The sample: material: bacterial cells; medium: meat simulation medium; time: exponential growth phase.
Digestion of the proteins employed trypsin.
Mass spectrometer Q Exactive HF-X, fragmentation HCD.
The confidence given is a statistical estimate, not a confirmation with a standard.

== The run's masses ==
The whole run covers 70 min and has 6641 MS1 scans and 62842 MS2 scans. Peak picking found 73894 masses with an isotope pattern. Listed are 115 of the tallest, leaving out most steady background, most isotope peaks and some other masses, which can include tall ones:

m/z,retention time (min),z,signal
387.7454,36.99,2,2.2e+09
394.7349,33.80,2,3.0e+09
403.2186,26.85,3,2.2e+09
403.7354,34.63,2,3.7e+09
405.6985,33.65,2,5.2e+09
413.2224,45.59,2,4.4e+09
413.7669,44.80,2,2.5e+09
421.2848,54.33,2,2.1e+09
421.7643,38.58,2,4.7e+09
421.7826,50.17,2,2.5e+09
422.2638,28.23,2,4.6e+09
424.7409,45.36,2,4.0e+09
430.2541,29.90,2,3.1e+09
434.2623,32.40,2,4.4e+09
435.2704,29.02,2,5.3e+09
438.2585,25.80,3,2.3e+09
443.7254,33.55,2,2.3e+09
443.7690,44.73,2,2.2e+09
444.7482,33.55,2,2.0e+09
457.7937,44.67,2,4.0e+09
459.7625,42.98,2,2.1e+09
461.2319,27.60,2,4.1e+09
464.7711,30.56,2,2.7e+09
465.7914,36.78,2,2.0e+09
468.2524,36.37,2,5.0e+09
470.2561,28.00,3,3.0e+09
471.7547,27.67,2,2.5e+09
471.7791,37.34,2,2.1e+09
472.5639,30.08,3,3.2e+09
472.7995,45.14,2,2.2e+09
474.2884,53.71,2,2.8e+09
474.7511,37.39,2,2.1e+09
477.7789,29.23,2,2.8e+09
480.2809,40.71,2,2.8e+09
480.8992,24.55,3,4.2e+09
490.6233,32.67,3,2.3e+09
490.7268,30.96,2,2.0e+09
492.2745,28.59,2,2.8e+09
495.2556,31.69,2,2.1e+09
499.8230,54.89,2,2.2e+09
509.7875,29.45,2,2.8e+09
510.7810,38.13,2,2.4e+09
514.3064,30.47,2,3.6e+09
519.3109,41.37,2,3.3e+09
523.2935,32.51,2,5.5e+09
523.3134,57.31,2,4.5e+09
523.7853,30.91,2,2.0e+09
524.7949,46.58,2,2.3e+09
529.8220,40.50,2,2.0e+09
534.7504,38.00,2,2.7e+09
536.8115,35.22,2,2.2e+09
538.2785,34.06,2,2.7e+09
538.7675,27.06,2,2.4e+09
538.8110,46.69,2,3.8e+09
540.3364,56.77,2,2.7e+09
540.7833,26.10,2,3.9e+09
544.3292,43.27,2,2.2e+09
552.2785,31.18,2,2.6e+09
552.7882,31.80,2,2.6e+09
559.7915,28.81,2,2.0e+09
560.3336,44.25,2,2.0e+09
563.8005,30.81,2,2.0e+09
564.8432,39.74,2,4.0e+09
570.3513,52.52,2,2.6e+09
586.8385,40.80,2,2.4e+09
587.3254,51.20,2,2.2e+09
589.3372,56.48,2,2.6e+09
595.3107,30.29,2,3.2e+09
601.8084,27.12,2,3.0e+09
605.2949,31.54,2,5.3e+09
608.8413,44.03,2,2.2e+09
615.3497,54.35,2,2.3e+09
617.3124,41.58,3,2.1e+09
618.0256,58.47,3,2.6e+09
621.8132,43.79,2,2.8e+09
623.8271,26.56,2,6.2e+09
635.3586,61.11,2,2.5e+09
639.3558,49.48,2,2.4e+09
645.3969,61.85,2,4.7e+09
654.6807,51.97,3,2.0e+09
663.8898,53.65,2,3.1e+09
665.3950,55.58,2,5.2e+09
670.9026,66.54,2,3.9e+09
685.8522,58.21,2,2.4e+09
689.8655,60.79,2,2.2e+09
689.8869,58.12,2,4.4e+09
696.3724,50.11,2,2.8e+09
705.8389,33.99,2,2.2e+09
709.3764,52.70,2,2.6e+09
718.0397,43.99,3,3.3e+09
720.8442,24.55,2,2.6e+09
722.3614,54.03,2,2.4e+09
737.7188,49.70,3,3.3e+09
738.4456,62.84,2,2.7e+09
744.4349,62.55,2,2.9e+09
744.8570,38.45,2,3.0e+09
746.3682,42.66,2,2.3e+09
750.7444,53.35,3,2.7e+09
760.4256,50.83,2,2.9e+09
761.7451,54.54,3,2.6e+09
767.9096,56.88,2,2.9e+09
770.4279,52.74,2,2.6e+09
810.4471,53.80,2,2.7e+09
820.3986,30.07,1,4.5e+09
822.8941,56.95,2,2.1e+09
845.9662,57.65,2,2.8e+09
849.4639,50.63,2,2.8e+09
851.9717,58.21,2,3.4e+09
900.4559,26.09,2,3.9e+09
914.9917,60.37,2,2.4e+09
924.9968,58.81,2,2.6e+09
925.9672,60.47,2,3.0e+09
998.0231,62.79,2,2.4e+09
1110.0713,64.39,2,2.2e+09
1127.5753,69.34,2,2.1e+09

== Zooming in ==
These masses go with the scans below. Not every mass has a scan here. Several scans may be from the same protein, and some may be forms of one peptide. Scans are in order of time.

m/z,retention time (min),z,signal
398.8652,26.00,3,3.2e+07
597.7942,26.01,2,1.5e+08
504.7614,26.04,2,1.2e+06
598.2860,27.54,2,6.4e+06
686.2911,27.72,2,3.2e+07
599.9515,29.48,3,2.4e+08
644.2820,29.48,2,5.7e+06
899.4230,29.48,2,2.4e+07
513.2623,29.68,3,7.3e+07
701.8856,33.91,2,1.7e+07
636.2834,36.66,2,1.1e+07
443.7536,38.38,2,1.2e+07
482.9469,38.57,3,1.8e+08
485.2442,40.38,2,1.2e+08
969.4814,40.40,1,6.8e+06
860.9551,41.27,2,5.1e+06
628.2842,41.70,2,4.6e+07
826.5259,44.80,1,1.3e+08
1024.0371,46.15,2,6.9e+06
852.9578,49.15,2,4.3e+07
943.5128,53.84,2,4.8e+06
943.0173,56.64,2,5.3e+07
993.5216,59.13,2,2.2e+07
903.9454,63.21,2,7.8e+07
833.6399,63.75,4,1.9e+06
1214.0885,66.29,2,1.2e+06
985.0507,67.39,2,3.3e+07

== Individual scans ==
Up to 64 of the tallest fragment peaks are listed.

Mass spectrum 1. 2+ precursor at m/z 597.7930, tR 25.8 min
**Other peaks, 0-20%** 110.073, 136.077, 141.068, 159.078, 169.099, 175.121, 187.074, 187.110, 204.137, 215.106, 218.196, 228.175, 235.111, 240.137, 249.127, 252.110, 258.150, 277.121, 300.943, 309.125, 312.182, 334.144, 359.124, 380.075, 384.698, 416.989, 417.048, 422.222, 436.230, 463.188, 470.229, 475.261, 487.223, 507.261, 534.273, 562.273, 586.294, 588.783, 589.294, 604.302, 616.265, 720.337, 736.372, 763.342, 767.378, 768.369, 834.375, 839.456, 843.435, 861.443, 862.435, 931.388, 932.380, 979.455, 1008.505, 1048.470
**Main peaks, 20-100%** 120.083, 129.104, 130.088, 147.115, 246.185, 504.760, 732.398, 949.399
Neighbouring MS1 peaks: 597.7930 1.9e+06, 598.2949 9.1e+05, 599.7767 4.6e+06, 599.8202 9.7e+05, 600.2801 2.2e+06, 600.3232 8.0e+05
Possible sequences:
1. ADFEKENDVK: 0.99
Identified fragments:
y1	147.115
y2	246.185
y4	475.261
y5	604.302
y6	732.398
y7	861.443
y8	1008.505
y8++	504.760
y9++	562.273
b2	187.074
b3	334.144
b4	463.188
b7	834.375
b8	949.399
b9	1048.470
y1-H2O	129.104
y1-NH3	130.088
y2-H2O	228.175
y5-H2O	586.294
y7-H2O	843.435
y7-H2O++	422.222
b8-H2O	931.388
b8-NH3	932.380
a2	159.078
parent-H2O++	588.783
int. DV-CO	187.110
int. DV	215.106
int. EK-H2O	240.137
int. FE-CO	249.127
int. EK	258.150
int. FE	277.121
int. END	359.124
int. KEND	487.223
immonium F	120.083

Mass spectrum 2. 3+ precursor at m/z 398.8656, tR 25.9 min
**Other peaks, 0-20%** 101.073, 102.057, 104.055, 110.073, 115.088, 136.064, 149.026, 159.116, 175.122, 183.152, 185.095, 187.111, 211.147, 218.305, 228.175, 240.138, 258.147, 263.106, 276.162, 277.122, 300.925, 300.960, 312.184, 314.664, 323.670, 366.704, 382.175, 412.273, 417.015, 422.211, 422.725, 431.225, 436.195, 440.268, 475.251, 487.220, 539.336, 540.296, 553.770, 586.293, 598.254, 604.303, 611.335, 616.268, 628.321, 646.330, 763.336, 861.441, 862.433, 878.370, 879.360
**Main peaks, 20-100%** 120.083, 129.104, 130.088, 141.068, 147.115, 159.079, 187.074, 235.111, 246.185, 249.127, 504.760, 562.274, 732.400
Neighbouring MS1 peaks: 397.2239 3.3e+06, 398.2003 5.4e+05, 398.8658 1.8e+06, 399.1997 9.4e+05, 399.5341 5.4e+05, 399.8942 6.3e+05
The same neutral mass as scan 1, at another charge and at about the same time. The peaks in common include that scan's b2, y1, y2, y5, y6, y7, y8++ and y9++.
Possible sequences:
1. ADFEKENDVK: 0.99
Identified fragments:
y1	147.115
y2	246.185
y5	604.303
y6	732.400
y6++	366.704
y7	861.441
y7++	431.225
y8++	504.760
y9++	562.274
b2	187.074
y1-H2O	129.104
y1-NH3	130.088
y2-H2O	228.175
y5-H2O	586.293
a2	159.079
int. DF-CO	235.111
int. EK-H2O	240.138
int. FE-CO	249.127
int. EK	258.147
int. DF	263.106
int. FE	277.122
int. KEND	487.220
immonium E	102.057
immonium F	120.083

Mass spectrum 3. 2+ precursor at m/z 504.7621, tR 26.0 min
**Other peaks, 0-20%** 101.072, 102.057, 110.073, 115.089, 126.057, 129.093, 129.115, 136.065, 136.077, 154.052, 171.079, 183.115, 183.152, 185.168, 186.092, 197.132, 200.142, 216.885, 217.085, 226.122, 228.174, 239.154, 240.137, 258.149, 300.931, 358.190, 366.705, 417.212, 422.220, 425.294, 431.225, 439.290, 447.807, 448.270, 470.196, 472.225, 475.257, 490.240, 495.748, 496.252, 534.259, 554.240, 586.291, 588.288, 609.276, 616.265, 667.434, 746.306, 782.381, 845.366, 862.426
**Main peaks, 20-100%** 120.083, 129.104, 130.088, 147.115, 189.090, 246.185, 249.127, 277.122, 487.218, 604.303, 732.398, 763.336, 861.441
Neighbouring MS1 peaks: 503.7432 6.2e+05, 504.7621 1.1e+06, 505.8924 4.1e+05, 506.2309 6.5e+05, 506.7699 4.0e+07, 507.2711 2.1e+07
Against scan 1, this peptide measures about 186.06 Da lighter. The two peak together, so the shorter may have broken off the longer in the ion source. The peaks in common include that scan's y1, y2, y4, y5, y6 and y7. Shifted by that mass: that scan's b4 to 277.122 (b2 here), b8 to 763.336 (b6 here).
Possible sequences:
1. FEKENDVK: 0.99
Identified fragments:
y1	147.115
y2	246.185
y4	475.257
y5	604.303
y6	732.398
y6++	366.705
y7	861.441
y7++	431.225
b2	277.122
b4	534.259
b6	763.336
y1-H2O	129.104
y1-NH3	130.088
y2-H2O	228.174
y5-H2O	586.291
y6-NH3++	358.190
y7-H2O++	422.220
b6-NH3	746.306
a2	249.127
parent-NH3++	496.252
int. EK-H2O	240.137
int. EK	258.149
int. KEND	487.218
immonium E	102.057
immonium F	120.083

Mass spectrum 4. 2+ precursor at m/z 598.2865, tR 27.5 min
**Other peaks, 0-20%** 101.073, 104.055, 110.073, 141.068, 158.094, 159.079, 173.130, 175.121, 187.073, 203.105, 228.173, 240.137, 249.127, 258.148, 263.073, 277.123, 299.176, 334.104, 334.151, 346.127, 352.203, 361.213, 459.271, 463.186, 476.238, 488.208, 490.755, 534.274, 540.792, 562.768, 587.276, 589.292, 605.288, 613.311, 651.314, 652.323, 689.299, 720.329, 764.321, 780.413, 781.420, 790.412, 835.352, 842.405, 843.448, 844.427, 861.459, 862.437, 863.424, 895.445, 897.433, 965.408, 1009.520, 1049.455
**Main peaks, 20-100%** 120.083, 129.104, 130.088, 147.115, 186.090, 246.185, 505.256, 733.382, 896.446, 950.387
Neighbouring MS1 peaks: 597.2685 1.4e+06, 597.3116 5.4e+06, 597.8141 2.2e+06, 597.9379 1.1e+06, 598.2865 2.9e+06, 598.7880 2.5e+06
Against scan 2, the neutral mass is about 0.98 Da heavier. Recurring here: that scan's b2, y1 and y2. Shifted by that mass, divided by the ion's charge: that scan's y5 to 605.288, y6 to 733.382, y8++ to 505.256, y9++ to 562.768.
Possible sequences:
1. ADFEKEN[Deamidated]DVK: 0.99
Identified fragments:
y1	147.115
y2	246.185
y3	361.213
y4	476.238
y5	605.288
y6	733.382
y8++	505.256
y9++	562.768
b2	187.073
b4	463.186
b6	720.329
b7	835.352
b8	950.387
b9	1049.455
y1-H2O	129.104
y1-NH3	130.088
y2-H2O	228.173
y5-H2O	587.276
a2	159.079
int. EK-H2O	240.137
int. FE-CO	249.127
int. EK	258.148
int. FE	277.123
int. KEN[Deamidated]D	488.208
immonium F	120.083

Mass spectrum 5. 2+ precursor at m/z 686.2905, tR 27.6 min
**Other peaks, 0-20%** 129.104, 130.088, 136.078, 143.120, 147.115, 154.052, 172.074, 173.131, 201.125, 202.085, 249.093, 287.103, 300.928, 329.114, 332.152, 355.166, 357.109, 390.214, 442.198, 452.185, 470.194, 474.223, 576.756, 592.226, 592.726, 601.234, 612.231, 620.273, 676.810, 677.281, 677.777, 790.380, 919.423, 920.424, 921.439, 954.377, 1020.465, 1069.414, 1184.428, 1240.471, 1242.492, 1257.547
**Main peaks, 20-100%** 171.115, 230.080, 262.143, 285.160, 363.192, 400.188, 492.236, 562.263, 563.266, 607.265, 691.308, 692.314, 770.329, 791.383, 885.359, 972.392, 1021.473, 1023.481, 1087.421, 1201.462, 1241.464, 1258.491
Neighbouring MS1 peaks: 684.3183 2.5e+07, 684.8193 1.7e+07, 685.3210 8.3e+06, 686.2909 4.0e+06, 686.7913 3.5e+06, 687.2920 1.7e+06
Possible sequences:
1. LGNDSDYDETDK: 0.99
Identified fragments:
y1	147.115
y2	262.143
y3	363.192
y4	492.236
y5	607.265
y6	770.329
y7	885.359
y8	972.392
y9	1087.421
y10	1201.462
y10++	601.234
y11	1258.491
b2	171.115
b3	285.160
b4	400.188
y1-H2O	129.104
y1-NH3	130.088
y4-H2O	474.223
y8-H2O	954.377
y9-H2O	1069.414
y10-NH3	1184.428
y10-H2O++	592.226
y10-NH3++	592.726
y11-H2O	1240.471
y11-NH3	1241.464
b5-NH3	470.194
a2	143.120
parent-H2O++	677.281
parent-NH3++	677.777
int. GN	172.074
int. ND-CO	202.085
int. ND	230.080
int. GND	287.103
immonium Y	136.078

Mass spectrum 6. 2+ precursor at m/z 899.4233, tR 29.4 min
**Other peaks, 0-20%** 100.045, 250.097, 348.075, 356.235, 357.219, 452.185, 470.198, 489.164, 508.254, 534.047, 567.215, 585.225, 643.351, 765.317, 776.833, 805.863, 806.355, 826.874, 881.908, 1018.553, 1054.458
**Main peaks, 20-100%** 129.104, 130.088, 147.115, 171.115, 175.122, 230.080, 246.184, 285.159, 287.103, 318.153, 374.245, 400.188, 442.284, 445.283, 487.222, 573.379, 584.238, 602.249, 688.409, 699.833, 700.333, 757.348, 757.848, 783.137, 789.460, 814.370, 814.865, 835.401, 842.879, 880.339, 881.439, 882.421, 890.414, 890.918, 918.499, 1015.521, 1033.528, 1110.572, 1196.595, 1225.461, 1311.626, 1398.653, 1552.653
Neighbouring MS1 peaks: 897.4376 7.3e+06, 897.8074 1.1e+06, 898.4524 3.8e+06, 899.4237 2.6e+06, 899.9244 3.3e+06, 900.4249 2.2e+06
Compared with scan 5, this peptide measures about 426.27 Da heavier. Recurring here: that scan's b2, b3, b4 and y1. Shifted by that mass: that scan's y2 to 688.409 (y6 here), y3 to 789.460 (y7 here), y4 to 918.499 (y8 here), y5 to 1033.528 (y9 here), y6 to 1196.595 (y10 here).
Possible sequences:
1. LGNDSDYDETDKAQVK: 0.99
Identified fragments:
y1	147.115
y2	246.184
y3	374.245
y4	445.283
y5	573.379
y6	688.409
y7	789.460
y8	918.499
y9	1033.528
y10	1196.595
y11	1311.626
y12	1398.653
y12++	699.833
y13++	757.348
y14++	814.370
y15++	842.879
b2	171.115
b3	285.159
b4	400.188
b5	487.222
b6	602.249
b7	765.317
b8	880.339
b11	1225.461
b14	1552.653
b14++	776.833
y1-H2O	129.104
y1-NH3	130.088
y3-H2O	356.235
y3-NH3	357.219
y9-H2O	1015.521
y14-NH3++	805.863
b5-NH3	470.198
b6-H2O	584.238
b6-NH3	585.225
parent-H2O++	890.414
parent-NH3++	890.918
int. ND	230.080
int. GND	287.103
y12++ 13C	700.333
y13++ 13C	757.848
y14++ 13C	814.865

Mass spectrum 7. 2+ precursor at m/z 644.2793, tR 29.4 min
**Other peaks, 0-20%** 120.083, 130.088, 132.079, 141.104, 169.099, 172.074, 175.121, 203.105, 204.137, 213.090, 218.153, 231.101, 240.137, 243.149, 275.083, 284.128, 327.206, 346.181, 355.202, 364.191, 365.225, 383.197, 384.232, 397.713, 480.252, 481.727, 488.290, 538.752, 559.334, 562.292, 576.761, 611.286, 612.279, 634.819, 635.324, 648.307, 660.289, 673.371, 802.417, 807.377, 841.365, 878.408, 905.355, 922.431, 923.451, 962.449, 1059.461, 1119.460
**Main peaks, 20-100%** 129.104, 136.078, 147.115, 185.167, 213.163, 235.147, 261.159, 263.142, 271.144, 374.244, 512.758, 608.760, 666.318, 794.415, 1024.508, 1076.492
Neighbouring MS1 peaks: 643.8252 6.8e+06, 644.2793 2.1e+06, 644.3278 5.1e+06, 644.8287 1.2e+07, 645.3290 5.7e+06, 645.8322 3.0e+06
Possible sequences:
1. APDVM[Oxidation]M[Oxidation]SAYDR: 0.90
Identified fragments:
y1	175.121
y5	611.286
y7	905.355
y9	1119.460
y10++	608.760
b2	169.099
b3	284.128
b4	383.197
y7-CH4SO	841.365
y10-CH4SO++	576.761
a2	141.104
a4	355.202
parent-CH4SO++	612.279
immonium Y	136.078
Looks chimeric with: YVTEKGEDFAK, charge 2, m/z 643.83; its peaks: y1 147.115, y2 218.153, b2 263.142, b3 364.191, y3 365.225, y4 480.252, y6 666.318, y7 794.415, b8 922.431, y9 1024.508

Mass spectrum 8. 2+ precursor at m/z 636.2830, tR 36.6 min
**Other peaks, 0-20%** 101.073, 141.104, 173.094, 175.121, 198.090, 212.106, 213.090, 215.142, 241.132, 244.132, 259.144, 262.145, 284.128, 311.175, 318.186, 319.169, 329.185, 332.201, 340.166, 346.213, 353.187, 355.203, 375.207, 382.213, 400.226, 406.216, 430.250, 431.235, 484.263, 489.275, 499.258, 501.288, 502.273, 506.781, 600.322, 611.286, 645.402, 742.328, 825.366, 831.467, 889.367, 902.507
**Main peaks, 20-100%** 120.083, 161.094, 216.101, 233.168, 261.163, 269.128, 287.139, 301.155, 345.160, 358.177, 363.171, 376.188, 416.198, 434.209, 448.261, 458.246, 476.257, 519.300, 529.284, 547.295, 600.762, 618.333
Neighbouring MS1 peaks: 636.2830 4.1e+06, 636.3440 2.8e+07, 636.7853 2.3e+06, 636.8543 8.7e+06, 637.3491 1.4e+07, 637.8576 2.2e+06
Relative to scan 7, this peptide measures about 15.99 Da lighter. Recurring here: scan 7's b3, y1 and y5. Shifted by that mass, divided by the ion's charge: that scan's y7 to 889.367, y10++ to 600.762.
Possible sequences:
1. APDVM[Oxidation]MSAYDR: 0.90
Identified fragments:
y1	175.121
y5	611.286
y6	742.328
y7	889.367
y10++	600.762
b3	284.128
y7-CH4SO	825.366
a2	141.104
Looks chimeric with: ELQAGESVIAQK, charge 2, m/z 636.85; its peaks: y3 346.213, b5 499.258, y6 645.402, y8 831.467, y9 902.507

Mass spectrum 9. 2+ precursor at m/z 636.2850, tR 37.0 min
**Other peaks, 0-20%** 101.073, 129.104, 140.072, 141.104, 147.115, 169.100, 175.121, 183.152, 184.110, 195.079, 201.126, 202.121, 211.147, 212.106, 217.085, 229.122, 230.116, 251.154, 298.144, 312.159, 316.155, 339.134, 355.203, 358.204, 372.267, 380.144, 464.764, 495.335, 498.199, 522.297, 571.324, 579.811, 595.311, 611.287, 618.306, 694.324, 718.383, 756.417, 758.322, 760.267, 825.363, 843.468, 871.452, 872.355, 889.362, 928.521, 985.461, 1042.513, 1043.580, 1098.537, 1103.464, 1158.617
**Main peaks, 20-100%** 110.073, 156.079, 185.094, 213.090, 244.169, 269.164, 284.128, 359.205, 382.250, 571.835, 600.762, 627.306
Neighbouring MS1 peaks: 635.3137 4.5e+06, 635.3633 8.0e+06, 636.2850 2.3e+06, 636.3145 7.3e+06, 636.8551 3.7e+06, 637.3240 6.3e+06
Same precursor as scan 8 and at about the same time. A modification may sit on another residue here, which would move the fragments between the two sites. Recurring here: that scan's b3, y1, y5, y7 and y10++.
Possible sequences:
1. APDVMM[Oxidation]SAYDR: 0.85
2. another sequence or form: 0.15
Identified fragments:
y1	175.121
y5	611.287
y6	758.322
y7	889.362
y9	1103.464
y10++	600.762
b2	169.100
b3	284.128
y6-CH4SO	694.324
y7-CH4SO	825.363
a2	141.104

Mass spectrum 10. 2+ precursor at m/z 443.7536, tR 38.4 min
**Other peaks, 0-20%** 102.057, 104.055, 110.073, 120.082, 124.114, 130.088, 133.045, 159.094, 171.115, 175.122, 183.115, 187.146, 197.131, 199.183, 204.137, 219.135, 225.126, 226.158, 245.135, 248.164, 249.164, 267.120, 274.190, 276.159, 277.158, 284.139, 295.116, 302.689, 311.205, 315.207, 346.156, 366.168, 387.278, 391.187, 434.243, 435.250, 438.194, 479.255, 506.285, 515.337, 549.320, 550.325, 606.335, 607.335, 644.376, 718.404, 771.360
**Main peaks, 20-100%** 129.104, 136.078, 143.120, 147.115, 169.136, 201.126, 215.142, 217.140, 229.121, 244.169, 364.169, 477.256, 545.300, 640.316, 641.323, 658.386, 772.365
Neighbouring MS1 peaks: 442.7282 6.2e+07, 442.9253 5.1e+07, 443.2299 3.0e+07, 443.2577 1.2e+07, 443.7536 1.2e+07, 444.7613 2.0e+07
Possible sequences:
1. DLITEAPK: 0.85
2. another sequence or form: 0.15
Identified fragments:
y1	147.115
y2	244.169
y3	315.207
y5	545.300
y6	658.386
b2	229.121
y1-H2O	129.104
y1-NH3	130.088
y2-H2O	226.158
a2	201.126
immonium E	102.057
Looks chimeric with: IMYIC[Carbamidomethyl]GK, charge 2, m/z 442.73; its peaks: y2 204.137, b2 245.135, y3 364.169, y4 477.256, y5 640.316, y6 771.360

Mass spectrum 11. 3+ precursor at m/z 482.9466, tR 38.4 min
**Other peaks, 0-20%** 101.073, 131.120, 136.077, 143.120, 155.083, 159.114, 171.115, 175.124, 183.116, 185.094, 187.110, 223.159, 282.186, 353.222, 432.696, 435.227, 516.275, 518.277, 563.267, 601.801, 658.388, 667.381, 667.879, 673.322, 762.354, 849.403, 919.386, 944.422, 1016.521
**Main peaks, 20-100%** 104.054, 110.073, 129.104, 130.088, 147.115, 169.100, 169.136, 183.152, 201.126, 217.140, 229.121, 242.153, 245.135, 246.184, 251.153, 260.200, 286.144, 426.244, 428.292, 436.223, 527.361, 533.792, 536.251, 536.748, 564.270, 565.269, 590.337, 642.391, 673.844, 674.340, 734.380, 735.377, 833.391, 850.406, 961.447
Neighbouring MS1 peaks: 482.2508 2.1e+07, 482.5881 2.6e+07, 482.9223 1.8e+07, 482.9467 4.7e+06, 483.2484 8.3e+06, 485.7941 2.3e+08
Possible sequences:
1. IGPLGQQGHLAEVK: 0.60
2. IGPLGQQGHIAEVK: 0.30
Mass alone cannot separate the I and L versions.
Identified fragments (best match):
y1	147.115
y2	246.184
y10++	533.792
y11++	590.337
y12+++	426.244
b2	171.115
y1-H2O	129.104
y1-NH3	130.088
a2	143.120
immonium Q	101.073
immonium H	110.073

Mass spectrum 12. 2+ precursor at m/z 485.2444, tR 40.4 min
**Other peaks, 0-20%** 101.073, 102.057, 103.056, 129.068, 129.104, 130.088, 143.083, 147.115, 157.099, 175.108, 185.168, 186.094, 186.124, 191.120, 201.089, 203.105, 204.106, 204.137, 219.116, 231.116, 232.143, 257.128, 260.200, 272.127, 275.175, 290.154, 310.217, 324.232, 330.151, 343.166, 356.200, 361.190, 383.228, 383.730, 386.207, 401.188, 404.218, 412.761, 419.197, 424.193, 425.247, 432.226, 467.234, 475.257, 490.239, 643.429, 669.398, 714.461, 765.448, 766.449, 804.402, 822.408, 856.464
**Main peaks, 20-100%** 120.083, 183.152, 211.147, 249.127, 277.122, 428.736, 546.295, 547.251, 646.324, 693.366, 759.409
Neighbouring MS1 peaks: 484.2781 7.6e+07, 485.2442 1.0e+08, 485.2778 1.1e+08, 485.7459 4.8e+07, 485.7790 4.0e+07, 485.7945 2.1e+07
Possible sequences:
1. FEFAAEAGK: 0.99
Identified fragments:
y1	147.115
y2	204.137
y3	275.175
y4	404.218
y5	475.257
y6	546.295
y7	693.366
y8	822.408
b2	277.122
b3	424.193
y1-H2O	129.104
y1-NH3	130.088
y4-H2O	386.207
y8-H2O	804.402
a2	249.127
int. AG-CO	101.073
int. AG	129.068
int. AA	143.083
int. FA-CO	191.120
int. AE	201.089
int. FA	219.116
int. AAE	272.127
int. FAA	290.154
int. AAEA	343.166
int. EFAA	419.197
immonium E	102.057
immonium F	120.083

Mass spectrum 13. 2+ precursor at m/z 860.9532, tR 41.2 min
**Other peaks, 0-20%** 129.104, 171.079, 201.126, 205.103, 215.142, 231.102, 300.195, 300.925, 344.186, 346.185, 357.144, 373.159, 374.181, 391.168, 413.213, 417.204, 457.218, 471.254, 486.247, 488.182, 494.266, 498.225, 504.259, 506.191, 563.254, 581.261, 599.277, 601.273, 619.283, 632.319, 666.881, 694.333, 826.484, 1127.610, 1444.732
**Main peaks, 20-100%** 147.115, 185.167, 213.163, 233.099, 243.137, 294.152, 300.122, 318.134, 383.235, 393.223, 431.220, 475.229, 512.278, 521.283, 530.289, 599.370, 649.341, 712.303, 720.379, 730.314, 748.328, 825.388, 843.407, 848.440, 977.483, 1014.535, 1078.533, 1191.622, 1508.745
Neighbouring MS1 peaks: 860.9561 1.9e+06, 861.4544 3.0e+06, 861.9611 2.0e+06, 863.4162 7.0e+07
Possible sequences:
1. VISTEITEQAQQVM[Oxidation]K: 0.99
Identified fragments:
y1	147.115
y2	294.152
y3	393.223
y4	521.283
y5	649.341
y6	720.379
y7	848.440
y8	977.483
y9	1078.533
y10	1191.622
y13	1508.745
b2	213.163
b3	300.195
b5	530.289
y1-H2O	129.104
y4-NH3	504.259
y5-NH3	632.319
y9-CH4SO	1014.535
b4-H2O	383.235
b5-H2O	512.278
a2	185.167
int. IS	201.126
int. IT	215.142
int. TE	231.102
int. EI	243.137
int. STE-H2O	300.122
int. STE	318.134
int. TEI	344.186
int. ISTE	431.220

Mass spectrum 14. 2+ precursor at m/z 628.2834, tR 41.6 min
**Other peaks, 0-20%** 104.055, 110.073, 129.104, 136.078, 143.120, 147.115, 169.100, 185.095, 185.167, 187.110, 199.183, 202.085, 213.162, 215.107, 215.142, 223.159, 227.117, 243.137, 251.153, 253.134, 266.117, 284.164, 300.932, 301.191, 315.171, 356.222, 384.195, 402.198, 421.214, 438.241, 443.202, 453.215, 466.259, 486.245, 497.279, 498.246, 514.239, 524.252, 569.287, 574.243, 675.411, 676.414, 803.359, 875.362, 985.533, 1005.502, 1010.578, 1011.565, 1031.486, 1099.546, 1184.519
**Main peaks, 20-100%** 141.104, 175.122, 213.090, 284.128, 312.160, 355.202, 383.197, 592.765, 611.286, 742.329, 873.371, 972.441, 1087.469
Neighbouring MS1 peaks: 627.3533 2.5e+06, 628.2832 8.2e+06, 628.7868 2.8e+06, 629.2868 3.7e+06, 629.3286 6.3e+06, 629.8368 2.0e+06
Relative to scan 8, this peptide measures about 16.00 Da lighter. The peaks in common include scan 8's b3, y1, y5 and y6. Shifted by that mass, divided by the ion's charge: that scan's y7 to 873.371, y10++ to 592.765.
Possible sequences:
1. APDVMMSAYDR: 0.99
Identified fragments:
y1	175.122
y3	453.215
y4	524.252
y5	611.286
y6	742.329
y7	873.371
y8	972.441
y9	1087.469
y10	1184.519
y10++	592.765
b2	169.100
b3	284.128
b4	383.197
b5	514.239
b8	803.359
b3-H2O	266.117
a2	141.104
a4	355.202
a5	486.245
int. PD-CO	185.095
int. DV-CO	187.110
int. PD	213.090
int. DV	215.107
int. PDV	312.160
int. PDVM	443.202
int. PDVMM	574.243
immonium M	104.055
immonium Y	136.078

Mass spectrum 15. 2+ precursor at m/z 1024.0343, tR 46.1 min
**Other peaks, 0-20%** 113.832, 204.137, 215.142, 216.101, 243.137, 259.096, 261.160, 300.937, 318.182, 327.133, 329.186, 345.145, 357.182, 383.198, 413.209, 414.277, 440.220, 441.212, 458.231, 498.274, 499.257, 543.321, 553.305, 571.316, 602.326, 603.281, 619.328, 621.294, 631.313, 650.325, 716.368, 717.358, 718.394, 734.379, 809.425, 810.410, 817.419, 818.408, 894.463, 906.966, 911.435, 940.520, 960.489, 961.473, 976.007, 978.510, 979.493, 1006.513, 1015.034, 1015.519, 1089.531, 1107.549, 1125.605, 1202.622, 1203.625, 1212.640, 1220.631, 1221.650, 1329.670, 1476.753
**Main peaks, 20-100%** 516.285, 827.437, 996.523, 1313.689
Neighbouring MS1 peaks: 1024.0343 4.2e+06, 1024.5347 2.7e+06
Possible sequences:
1. IENTLYTSGQIPVDPTNGK: 0.99
Identified fragments:
y2	204.137
y3	318.182
y5	516.285
y6	631.313
y8	827.437
y9	940.520
y11	1125.605
y12	1212.640
y13	1313.689
y14	1476.753
b2	243.137
b3	357.182
b4	458.231
b5	571.316
b6	734.379
b9	979.493
b10	1107.549
b11	1220.631
y5-H2O	498.274
y5-NH3	499.257
y8-H2O	809.425
y8-NH3	810.410
y17-NH3++	894.463
b4-H2O	440.220
b5-H2O	553.305
b6-H2O	716.368
b6-NH3	717.358
b7-H2O	817.419
b7-NH3	818.408
b9-H2O	961.473
b10-H2O	1089.531
b11-H2O	1202.622
a2	215.142
a3	329.186
a5	543.321
parent-H2O++	1015.034
parent-NH3++	1015.519
int. NT	216.101
int. ENT-H2O	327.133
int. ENT	345.145
int. VDPT	413.209

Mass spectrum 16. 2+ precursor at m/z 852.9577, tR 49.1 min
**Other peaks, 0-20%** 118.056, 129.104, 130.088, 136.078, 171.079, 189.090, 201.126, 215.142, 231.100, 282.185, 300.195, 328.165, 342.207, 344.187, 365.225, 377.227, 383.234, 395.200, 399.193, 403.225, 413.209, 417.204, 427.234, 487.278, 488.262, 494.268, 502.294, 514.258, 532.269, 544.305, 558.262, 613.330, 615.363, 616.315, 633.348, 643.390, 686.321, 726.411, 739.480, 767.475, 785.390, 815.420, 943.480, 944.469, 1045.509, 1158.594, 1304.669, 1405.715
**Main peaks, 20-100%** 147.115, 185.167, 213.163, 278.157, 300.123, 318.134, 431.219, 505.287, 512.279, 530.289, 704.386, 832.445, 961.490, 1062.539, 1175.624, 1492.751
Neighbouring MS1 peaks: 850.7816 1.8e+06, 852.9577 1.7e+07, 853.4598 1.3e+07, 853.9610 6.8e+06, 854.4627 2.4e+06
Relative to scan 13, the neutral mass is about 15.99 Da lighter. Recurring here: that scan's b2, b3, b5 and y1. Shifted by that mass: scan 13's y2 to 278.157, y3 to 377.227, y4 to 505.287, y5 to 633.348, y6 to 704.386.
Possible sequences:
1. VISTEITEQAQQVMK: 0.99
Identified fragments:
y1	147.115
y2	278.157
y3	377.227
y4	505.287
y5	633.348
y6	704.386
y7	832.445
y8	961.490
y9	1062.539
y10	1175.624
y11	1304.669
y12	1405.715
y13	1492.751
b2	213.163
b3	300.195
b5	530.289
y1-H2O	129.104
y1-NH3	130.088
y4-H2O	487.278
y4-NH3	488.262
y5-NH3	616.315
y7-NH3	815.420
y8-H2O	943.480
y8-NH3	944.469
y9-NH3	1045.509
y10-NH3	1158.594
b3-H2O	282.185
b4-H2O	383.234
b5-H2O	512.279
b7-H2O	726.411
a2	185.167
a5	502.294
int. ST-H2O	171.079
int. ST	189.090
int. IS	201.126
int. IT	215.142
int. TE	231.100
int. STE-H2O	300.123
int. STE	318.134
int. QAQ	328.165
int. TEI	344.187
int. AQQV	427.234
int. ISTE	431.219

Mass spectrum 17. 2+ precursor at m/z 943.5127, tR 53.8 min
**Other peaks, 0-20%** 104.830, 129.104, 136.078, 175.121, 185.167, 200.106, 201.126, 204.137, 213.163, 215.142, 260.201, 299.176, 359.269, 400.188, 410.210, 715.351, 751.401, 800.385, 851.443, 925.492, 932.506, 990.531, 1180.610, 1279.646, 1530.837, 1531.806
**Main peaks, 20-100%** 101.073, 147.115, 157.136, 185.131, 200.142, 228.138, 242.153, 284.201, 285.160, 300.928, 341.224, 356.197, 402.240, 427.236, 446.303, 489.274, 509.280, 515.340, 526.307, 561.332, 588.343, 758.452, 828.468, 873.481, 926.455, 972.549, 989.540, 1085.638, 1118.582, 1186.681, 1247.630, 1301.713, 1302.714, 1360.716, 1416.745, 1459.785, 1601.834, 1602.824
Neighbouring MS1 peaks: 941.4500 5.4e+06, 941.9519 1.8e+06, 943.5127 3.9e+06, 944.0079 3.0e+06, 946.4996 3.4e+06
Possible sequences:
1. NLQAVLEEGGSNLN[Deamidated]SVIK: 0.98
Identified fragments:
y1	147.115
y2	260.201
y3	359.269
y4	446.303
y5	561.332
y10	989.540
y11	1118.582
y12	1247.630
y13	1360.716
y14	1459.785
b2	228.138
b3	356.197
b4	427.236
b5	526.307
y1-H2O	129.104
b4-NH3	410.210
b5-NH3	509.280
a2	200.142
int. AVL	284.201
int. QAV	299.176
immonium Q	101.073

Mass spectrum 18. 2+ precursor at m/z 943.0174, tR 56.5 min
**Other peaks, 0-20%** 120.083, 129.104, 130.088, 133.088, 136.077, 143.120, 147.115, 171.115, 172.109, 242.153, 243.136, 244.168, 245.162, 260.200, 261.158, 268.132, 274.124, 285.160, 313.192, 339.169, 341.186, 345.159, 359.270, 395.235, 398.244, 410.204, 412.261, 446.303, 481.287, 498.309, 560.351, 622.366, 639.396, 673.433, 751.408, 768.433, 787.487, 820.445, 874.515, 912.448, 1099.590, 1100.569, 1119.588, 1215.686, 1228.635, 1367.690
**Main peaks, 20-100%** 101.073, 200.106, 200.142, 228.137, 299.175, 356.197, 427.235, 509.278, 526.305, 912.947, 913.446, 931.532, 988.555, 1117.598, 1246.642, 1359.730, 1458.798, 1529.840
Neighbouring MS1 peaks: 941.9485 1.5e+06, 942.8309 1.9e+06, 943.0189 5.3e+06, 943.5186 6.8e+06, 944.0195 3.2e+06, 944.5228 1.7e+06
Compared with scan 17, the neutral mass is about 0.99 Da lighter. Shared peaks include scan 17's b2, b3, b4, b5, y1, y2, y3 and y4. Shifted by that mass: scan 17's y5 to 560.351, y10 to 988.555, y11 to 1117.598, y12 to 1246.642, y13 to 1359.730.
Possible sequences:
1. NLQAVLEEGGSNLNSVIK: 0.99
Identified fragments:
y1	147.115
y2	260.200
y3	359.270
y4	446.303
y5	560.351
y6	673.433
y8	874.515
y9	931.532
y10	988.555
y11	1117.598
y12	1246.642
y13	1359.730
y14	1458.798
y15	1529.840
b2	228.137
b3	356.197
b4	427.235
b5	526.305
b6	639.396
b7	768.433
y1-H2O	129.104
y1-NH3	130.088
y11-H2O	1099.590
y11-NH3	1100.569
y12-H2O	1228.635
y16-H2O++	820.445
b3-NH3	339.169
b5-NH3	509.278
b6-NH3	622.366
b7-NH3	751.408
a2	200.142
a5	498.309
int. AV-CO	143.120
int. AV	171.115
int. QA-CO	172.109
int. QA	200.106
int. LQ	242.153
int. LE	243.136
int. QAV	299.175
int. LQA	313.192
int. LQAV	412.261
immonium Q	101.073

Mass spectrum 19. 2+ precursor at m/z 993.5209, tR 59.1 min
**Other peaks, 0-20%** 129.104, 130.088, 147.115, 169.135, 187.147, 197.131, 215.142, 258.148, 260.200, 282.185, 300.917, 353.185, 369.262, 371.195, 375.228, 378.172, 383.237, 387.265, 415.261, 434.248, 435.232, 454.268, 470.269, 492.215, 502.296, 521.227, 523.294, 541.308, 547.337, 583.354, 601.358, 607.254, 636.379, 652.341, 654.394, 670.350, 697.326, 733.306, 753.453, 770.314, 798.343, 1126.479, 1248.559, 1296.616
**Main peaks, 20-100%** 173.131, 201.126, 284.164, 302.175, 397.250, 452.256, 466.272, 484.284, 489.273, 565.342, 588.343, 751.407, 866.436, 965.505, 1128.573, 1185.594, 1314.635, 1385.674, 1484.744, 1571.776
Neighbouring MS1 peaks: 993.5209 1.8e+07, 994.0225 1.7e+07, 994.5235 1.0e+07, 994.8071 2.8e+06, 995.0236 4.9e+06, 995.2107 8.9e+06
Possible sequences:
1. SLTISVAEGYVDYVNDIK: 0.99
Identified fragments:
y1	147.115
y2	260.200
y3	375.228
y4	489.273
y5	588.343
y6	751.407
y7	866.436
y8	965.505
y9	1128.573
y10	1185.594
y11	1314.635
y12	1385.674
y13	1484.744
y14	1571.776
b2	201.126
b3	302.175
b4	415.261
b5	502.296
b6	601.358
y1-H2O	129.104
y1-NH3	130.088
y11-H2O	1296.616
b3-H2O	284.164
b4-H2O	397.250
b5-H2O	484.284
b6-H2O	583.354
b7-H2O	654.394
a2	173.131
a4	387.265
int. LT-CO	187.147
int. LT-H2O	197.131
int. LT	215.142
int. SVA	258.148
int. YVD	378.172
int. DYVN	492.215

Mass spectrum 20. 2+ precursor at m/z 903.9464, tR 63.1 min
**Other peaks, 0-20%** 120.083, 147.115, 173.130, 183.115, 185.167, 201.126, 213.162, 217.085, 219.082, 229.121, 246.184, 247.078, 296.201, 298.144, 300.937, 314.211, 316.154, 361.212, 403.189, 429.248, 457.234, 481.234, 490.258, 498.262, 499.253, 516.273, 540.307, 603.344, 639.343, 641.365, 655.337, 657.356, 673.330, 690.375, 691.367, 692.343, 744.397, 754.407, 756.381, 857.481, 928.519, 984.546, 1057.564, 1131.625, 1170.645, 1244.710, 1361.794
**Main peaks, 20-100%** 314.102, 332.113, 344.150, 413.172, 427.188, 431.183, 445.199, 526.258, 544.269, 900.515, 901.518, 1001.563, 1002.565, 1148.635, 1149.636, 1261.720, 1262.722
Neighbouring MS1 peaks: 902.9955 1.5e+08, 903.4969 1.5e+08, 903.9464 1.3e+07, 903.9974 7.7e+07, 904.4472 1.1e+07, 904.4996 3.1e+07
Possible sequences:
1. DMFDQLEALSLDGPAGK: 0.99
Identified fragments:
y1	147.115
y5	429.248
y6	544.269
y7	657.356
y8	744.397
y9	857.481
y10	928.519
y11	1057.564
y12	1170.645
b2	247.078
y7-H2O	639.343
a2	219.082
immonium F	120.083
Looks chimeric with: IDDTVLFTPLSLEDVK, charge 2, m/z 902.99; its peaks: b2 229.121, y2 246.184, b3 344.150, y3 361.212, b4 445.199, y4 490.258, y5 603.344, y6 690.375, y8 900.515, y9 1001.563, y10 1148.635, y11 1261.720

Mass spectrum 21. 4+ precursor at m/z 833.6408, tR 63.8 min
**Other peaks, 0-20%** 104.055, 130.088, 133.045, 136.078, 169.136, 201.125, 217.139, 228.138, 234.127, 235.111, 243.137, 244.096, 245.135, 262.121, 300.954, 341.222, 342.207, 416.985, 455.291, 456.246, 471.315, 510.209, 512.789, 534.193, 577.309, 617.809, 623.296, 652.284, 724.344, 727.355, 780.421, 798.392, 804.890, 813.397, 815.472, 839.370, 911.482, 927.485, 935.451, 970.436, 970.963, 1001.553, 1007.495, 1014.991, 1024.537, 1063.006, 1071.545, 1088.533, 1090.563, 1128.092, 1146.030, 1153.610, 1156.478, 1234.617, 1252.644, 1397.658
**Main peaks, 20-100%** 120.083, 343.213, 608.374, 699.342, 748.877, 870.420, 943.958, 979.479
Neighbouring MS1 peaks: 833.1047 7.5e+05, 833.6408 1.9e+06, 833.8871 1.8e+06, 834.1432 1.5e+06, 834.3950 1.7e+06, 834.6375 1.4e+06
Possible sequences:
1. TTC[Carbamidomethyl]FLTDMADFAAFNEVYGSYFGDHKPAR: 0.99
Identified fragments:
y3	343.213
y4	471.315
y5	608.374
y7	780.421
y8	927.485
y9	1090.563
y11	1234.617
y11++	617.809
y12	1397.658
y12++	699.342
y13++	748.877
y14++	813.397
y15++	870.420
y16++	943.958
y17++	979.479
y18++	1014.991
y19++	1088.533
y20++	1146.030
b4	510.209
b5	623.296
b6	724.344
b7	839.370
b10	1156.478
y14-NH3++	804.890
y16-NH3++	935.451
y17-NH3++	970.963
int. FN-CO	234.127
int. NE	244.096
int. FN	262.121
immonium M	104.055
immonium F	120.083
immonium C(cam)	133.045
immonium Y	136.078

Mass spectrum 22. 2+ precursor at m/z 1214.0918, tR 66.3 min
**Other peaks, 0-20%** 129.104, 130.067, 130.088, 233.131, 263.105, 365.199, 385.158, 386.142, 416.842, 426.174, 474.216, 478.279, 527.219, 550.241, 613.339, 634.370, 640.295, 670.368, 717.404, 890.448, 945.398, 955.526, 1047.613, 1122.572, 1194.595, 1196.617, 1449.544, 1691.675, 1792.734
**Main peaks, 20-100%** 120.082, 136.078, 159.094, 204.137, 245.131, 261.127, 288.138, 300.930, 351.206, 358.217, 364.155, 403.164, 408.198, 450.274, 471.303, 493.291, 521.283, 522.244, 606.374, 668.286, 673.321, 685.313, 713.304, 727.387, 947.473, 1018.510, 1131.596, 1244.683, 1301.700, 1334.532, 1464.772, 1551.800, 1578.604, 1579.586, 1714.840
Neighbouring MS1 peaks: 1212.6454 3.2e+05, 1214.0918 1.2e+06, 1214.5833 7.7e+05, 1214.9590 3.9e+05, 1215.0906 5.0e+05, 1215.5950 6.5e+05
Possible sequences:
1. WTDFYYSYGLLAGYGGYVFGK: 0.99
Identified fragments:
y2	204.137
y3	351.206
y4	450.274
y5	613.339
y6	670.368
y7	727.387
y8	890.448
y9	947.473
y10	1018.510
y11	1131.596
y12	1244.683
y13	1301.700
y14	1464.772
y15	1551.800
b2	288.138
b3	403.164
b4	550.241
b5	713.304
y1-H2O	129.104
y1-NH3	130.088
b3-H2O	385.158
b7-H2O	945.398
a4	522.244
int. DF	263.105
int. TDF	364.155
int. TDFY	527.219
immonium F	120.082
immonium Y	136.078
immonium W	159.094

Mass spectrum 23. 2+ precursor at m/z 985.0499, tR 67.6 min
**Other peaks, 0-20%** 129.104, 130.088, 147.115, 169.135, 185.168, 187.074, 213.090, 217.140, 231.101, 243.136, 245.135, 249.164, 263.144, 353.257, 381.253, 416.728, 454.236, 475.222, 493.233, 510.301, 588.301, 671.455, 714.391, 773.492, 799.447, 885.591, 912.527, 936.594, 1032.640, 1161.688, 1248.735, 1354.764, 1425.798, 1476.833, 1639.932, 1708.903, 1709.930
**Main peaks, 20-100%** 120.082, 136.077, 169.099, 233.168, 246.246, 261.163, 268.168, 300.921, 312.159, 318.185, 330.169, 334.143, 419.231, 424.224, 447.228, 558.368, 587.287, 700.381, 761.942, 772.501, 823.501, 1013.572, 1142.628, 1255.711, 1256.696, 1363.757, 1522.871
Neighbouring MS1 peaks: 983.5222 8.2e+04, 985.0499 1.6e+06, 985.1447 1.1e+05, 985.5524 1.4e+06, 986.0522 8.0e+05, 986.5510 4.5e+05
Possible sequences:
1. IFGEPAVIETLVLYYNK: 0.99
Identified fragments:
y1	147.115
y3	424.224
y4	587.287
y5	700.381
y6	799.447
y7	912.527
y8	1013.572
y9	1142.628
y10	1255.711
y11	1354.764
y12	1425.798
y13	1522.871
y13++	761.942
b2	261.163
b3	318.185
b4	447.228
b7	714.391
y1-H2O	129.104
y1-NH3	130.088
a2	233.168
a4	419.231
int. PA	169.099
int. GE	187.074
int. ET-H2O	213.090
int. ET	231.101
int. IE	243.136
int. PAV	268.168
int. FGE	334.143
int. PAVI	381.253
int. PAVIE	510.301
immonium F	120.082
immonium Y	136.077

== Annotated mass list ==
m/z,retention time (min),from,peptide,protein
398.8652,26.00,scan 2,ADFEKENDVK,Maltodextrin-binding protein (A0AAW9JVF5)
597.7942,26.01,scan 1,ADFEKENDVK,Maltodextrin-binding protein (A0AAW9JVF5)
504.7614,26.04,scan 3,FEKENDVK,Maltodextrin-binding protein (A0AAW9JVF5)
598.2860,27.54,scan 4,ADFEKEN[Deamidated]DVK,Maltodextrin-binding protein (A0AAW9JVF5)
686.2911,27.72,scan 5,LGNDSDYDETDK,Maltodextrin-binding protein (A0AAW9JVF5)
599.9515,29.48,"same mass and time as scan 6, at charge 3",LGNDSDYDETDKAQVK,Maltodextrin-binding protein (A0AAW9JVF5)
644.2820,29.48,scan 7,APDVM[Oxidation]M[Oxidation]SAYDR,Maltodextrin-binding protein (A0AAW9JVF5)
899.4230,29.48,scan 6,LGNDSDYDETDKAQVK,Maltodextrin-binding protein (A0AAW9JVF5)
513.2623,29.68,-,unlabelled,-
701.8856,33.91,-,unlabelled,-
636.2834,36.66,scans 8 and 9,APDVM[Oxidation]MSAYDR,Maltodextrin-binding protein (A0AAW9JVF5)
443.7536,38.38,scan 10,DLITEAPK,Maltodextrin-binding protein (A0AAW9JVF5)
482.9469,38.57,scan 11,IGPLGQQGHLAEVK (I or L uncertain),Maltodextrin-binding protein (A0AAW9JVF5)
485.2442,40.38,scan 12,FEFAAEAGK,Maltodextrin-binding protein (A0AAW9JVF5)
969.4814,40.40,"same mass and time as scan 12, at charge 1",FEFAAEAGK,Maltodextrin-binding protein (A0AAW9JVF5)
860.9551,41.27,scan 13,VISTEITEQAQQVM[Oxidation]K,RidA family protein (A0AAW9JT25)
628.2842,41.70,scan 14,APDVMMSAYDR,Maltodextrin-binding protein (A0AAW9JVF5)
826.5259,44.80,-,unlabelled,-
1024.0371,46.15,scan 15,IENTLYTSGQIPVDPTNGK,RidA family protein (A0AAW9JT25)
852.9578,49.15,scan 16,VISTEITEQAQQVMK,RidA family protein (A0AAW9JT25)
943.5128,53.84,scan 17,NLQAVLEEGGSNLN[Deamidated]SVIK,RidA family protein (A0AAW9JT25)
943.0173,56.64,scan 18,NLQAVLEEGGSNLNSVIK,RidA family protein (A0AAW9JT25)
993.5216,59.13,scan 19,SLTISVAEGYVDYVNDIK,Maltodextrin-binding protein (A0AAW9JVF5)
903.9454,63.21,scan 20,DMFDQLEALSLDGPAGK,Maltodextrin-binding protein (A0AAW9JVF5)
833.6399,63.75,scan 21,TTC[Carbamidomethyl]FLTDMADFAAFNEVYGSYFGDHKPAR,RidA family protein (A0AAW9JT25)
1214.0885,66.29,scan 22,WTDFYYSYGLLAGYGGYVFGK,Maltodextrin-binding protein (A0AAW9JVF5)
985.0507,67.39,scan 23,IFGEPAVIETLVLYYNK,Maltodextrin-binding protein (A0AAW9JVF5)

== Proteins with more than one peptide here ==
- Scans 1, 2, 3, 4, 5, 6, 7, 8, 9, 10, 11, 12, 14, 19, 20, 22 and 23: 12 peptides of Maltodextrin-binding protein (RAK27_08035, A0AAW9JVF5). These scans cover residues 42-69, 76-133, 138-162, 176-184 and 192-212 of its 422 residues.
- Scans 13, 15, 16, 17, 18 and 21: 4 peptides of RidA family protein (RAK27_03650, A0AAW9JT25). These scans cover residues 23-103 of its 125 residues.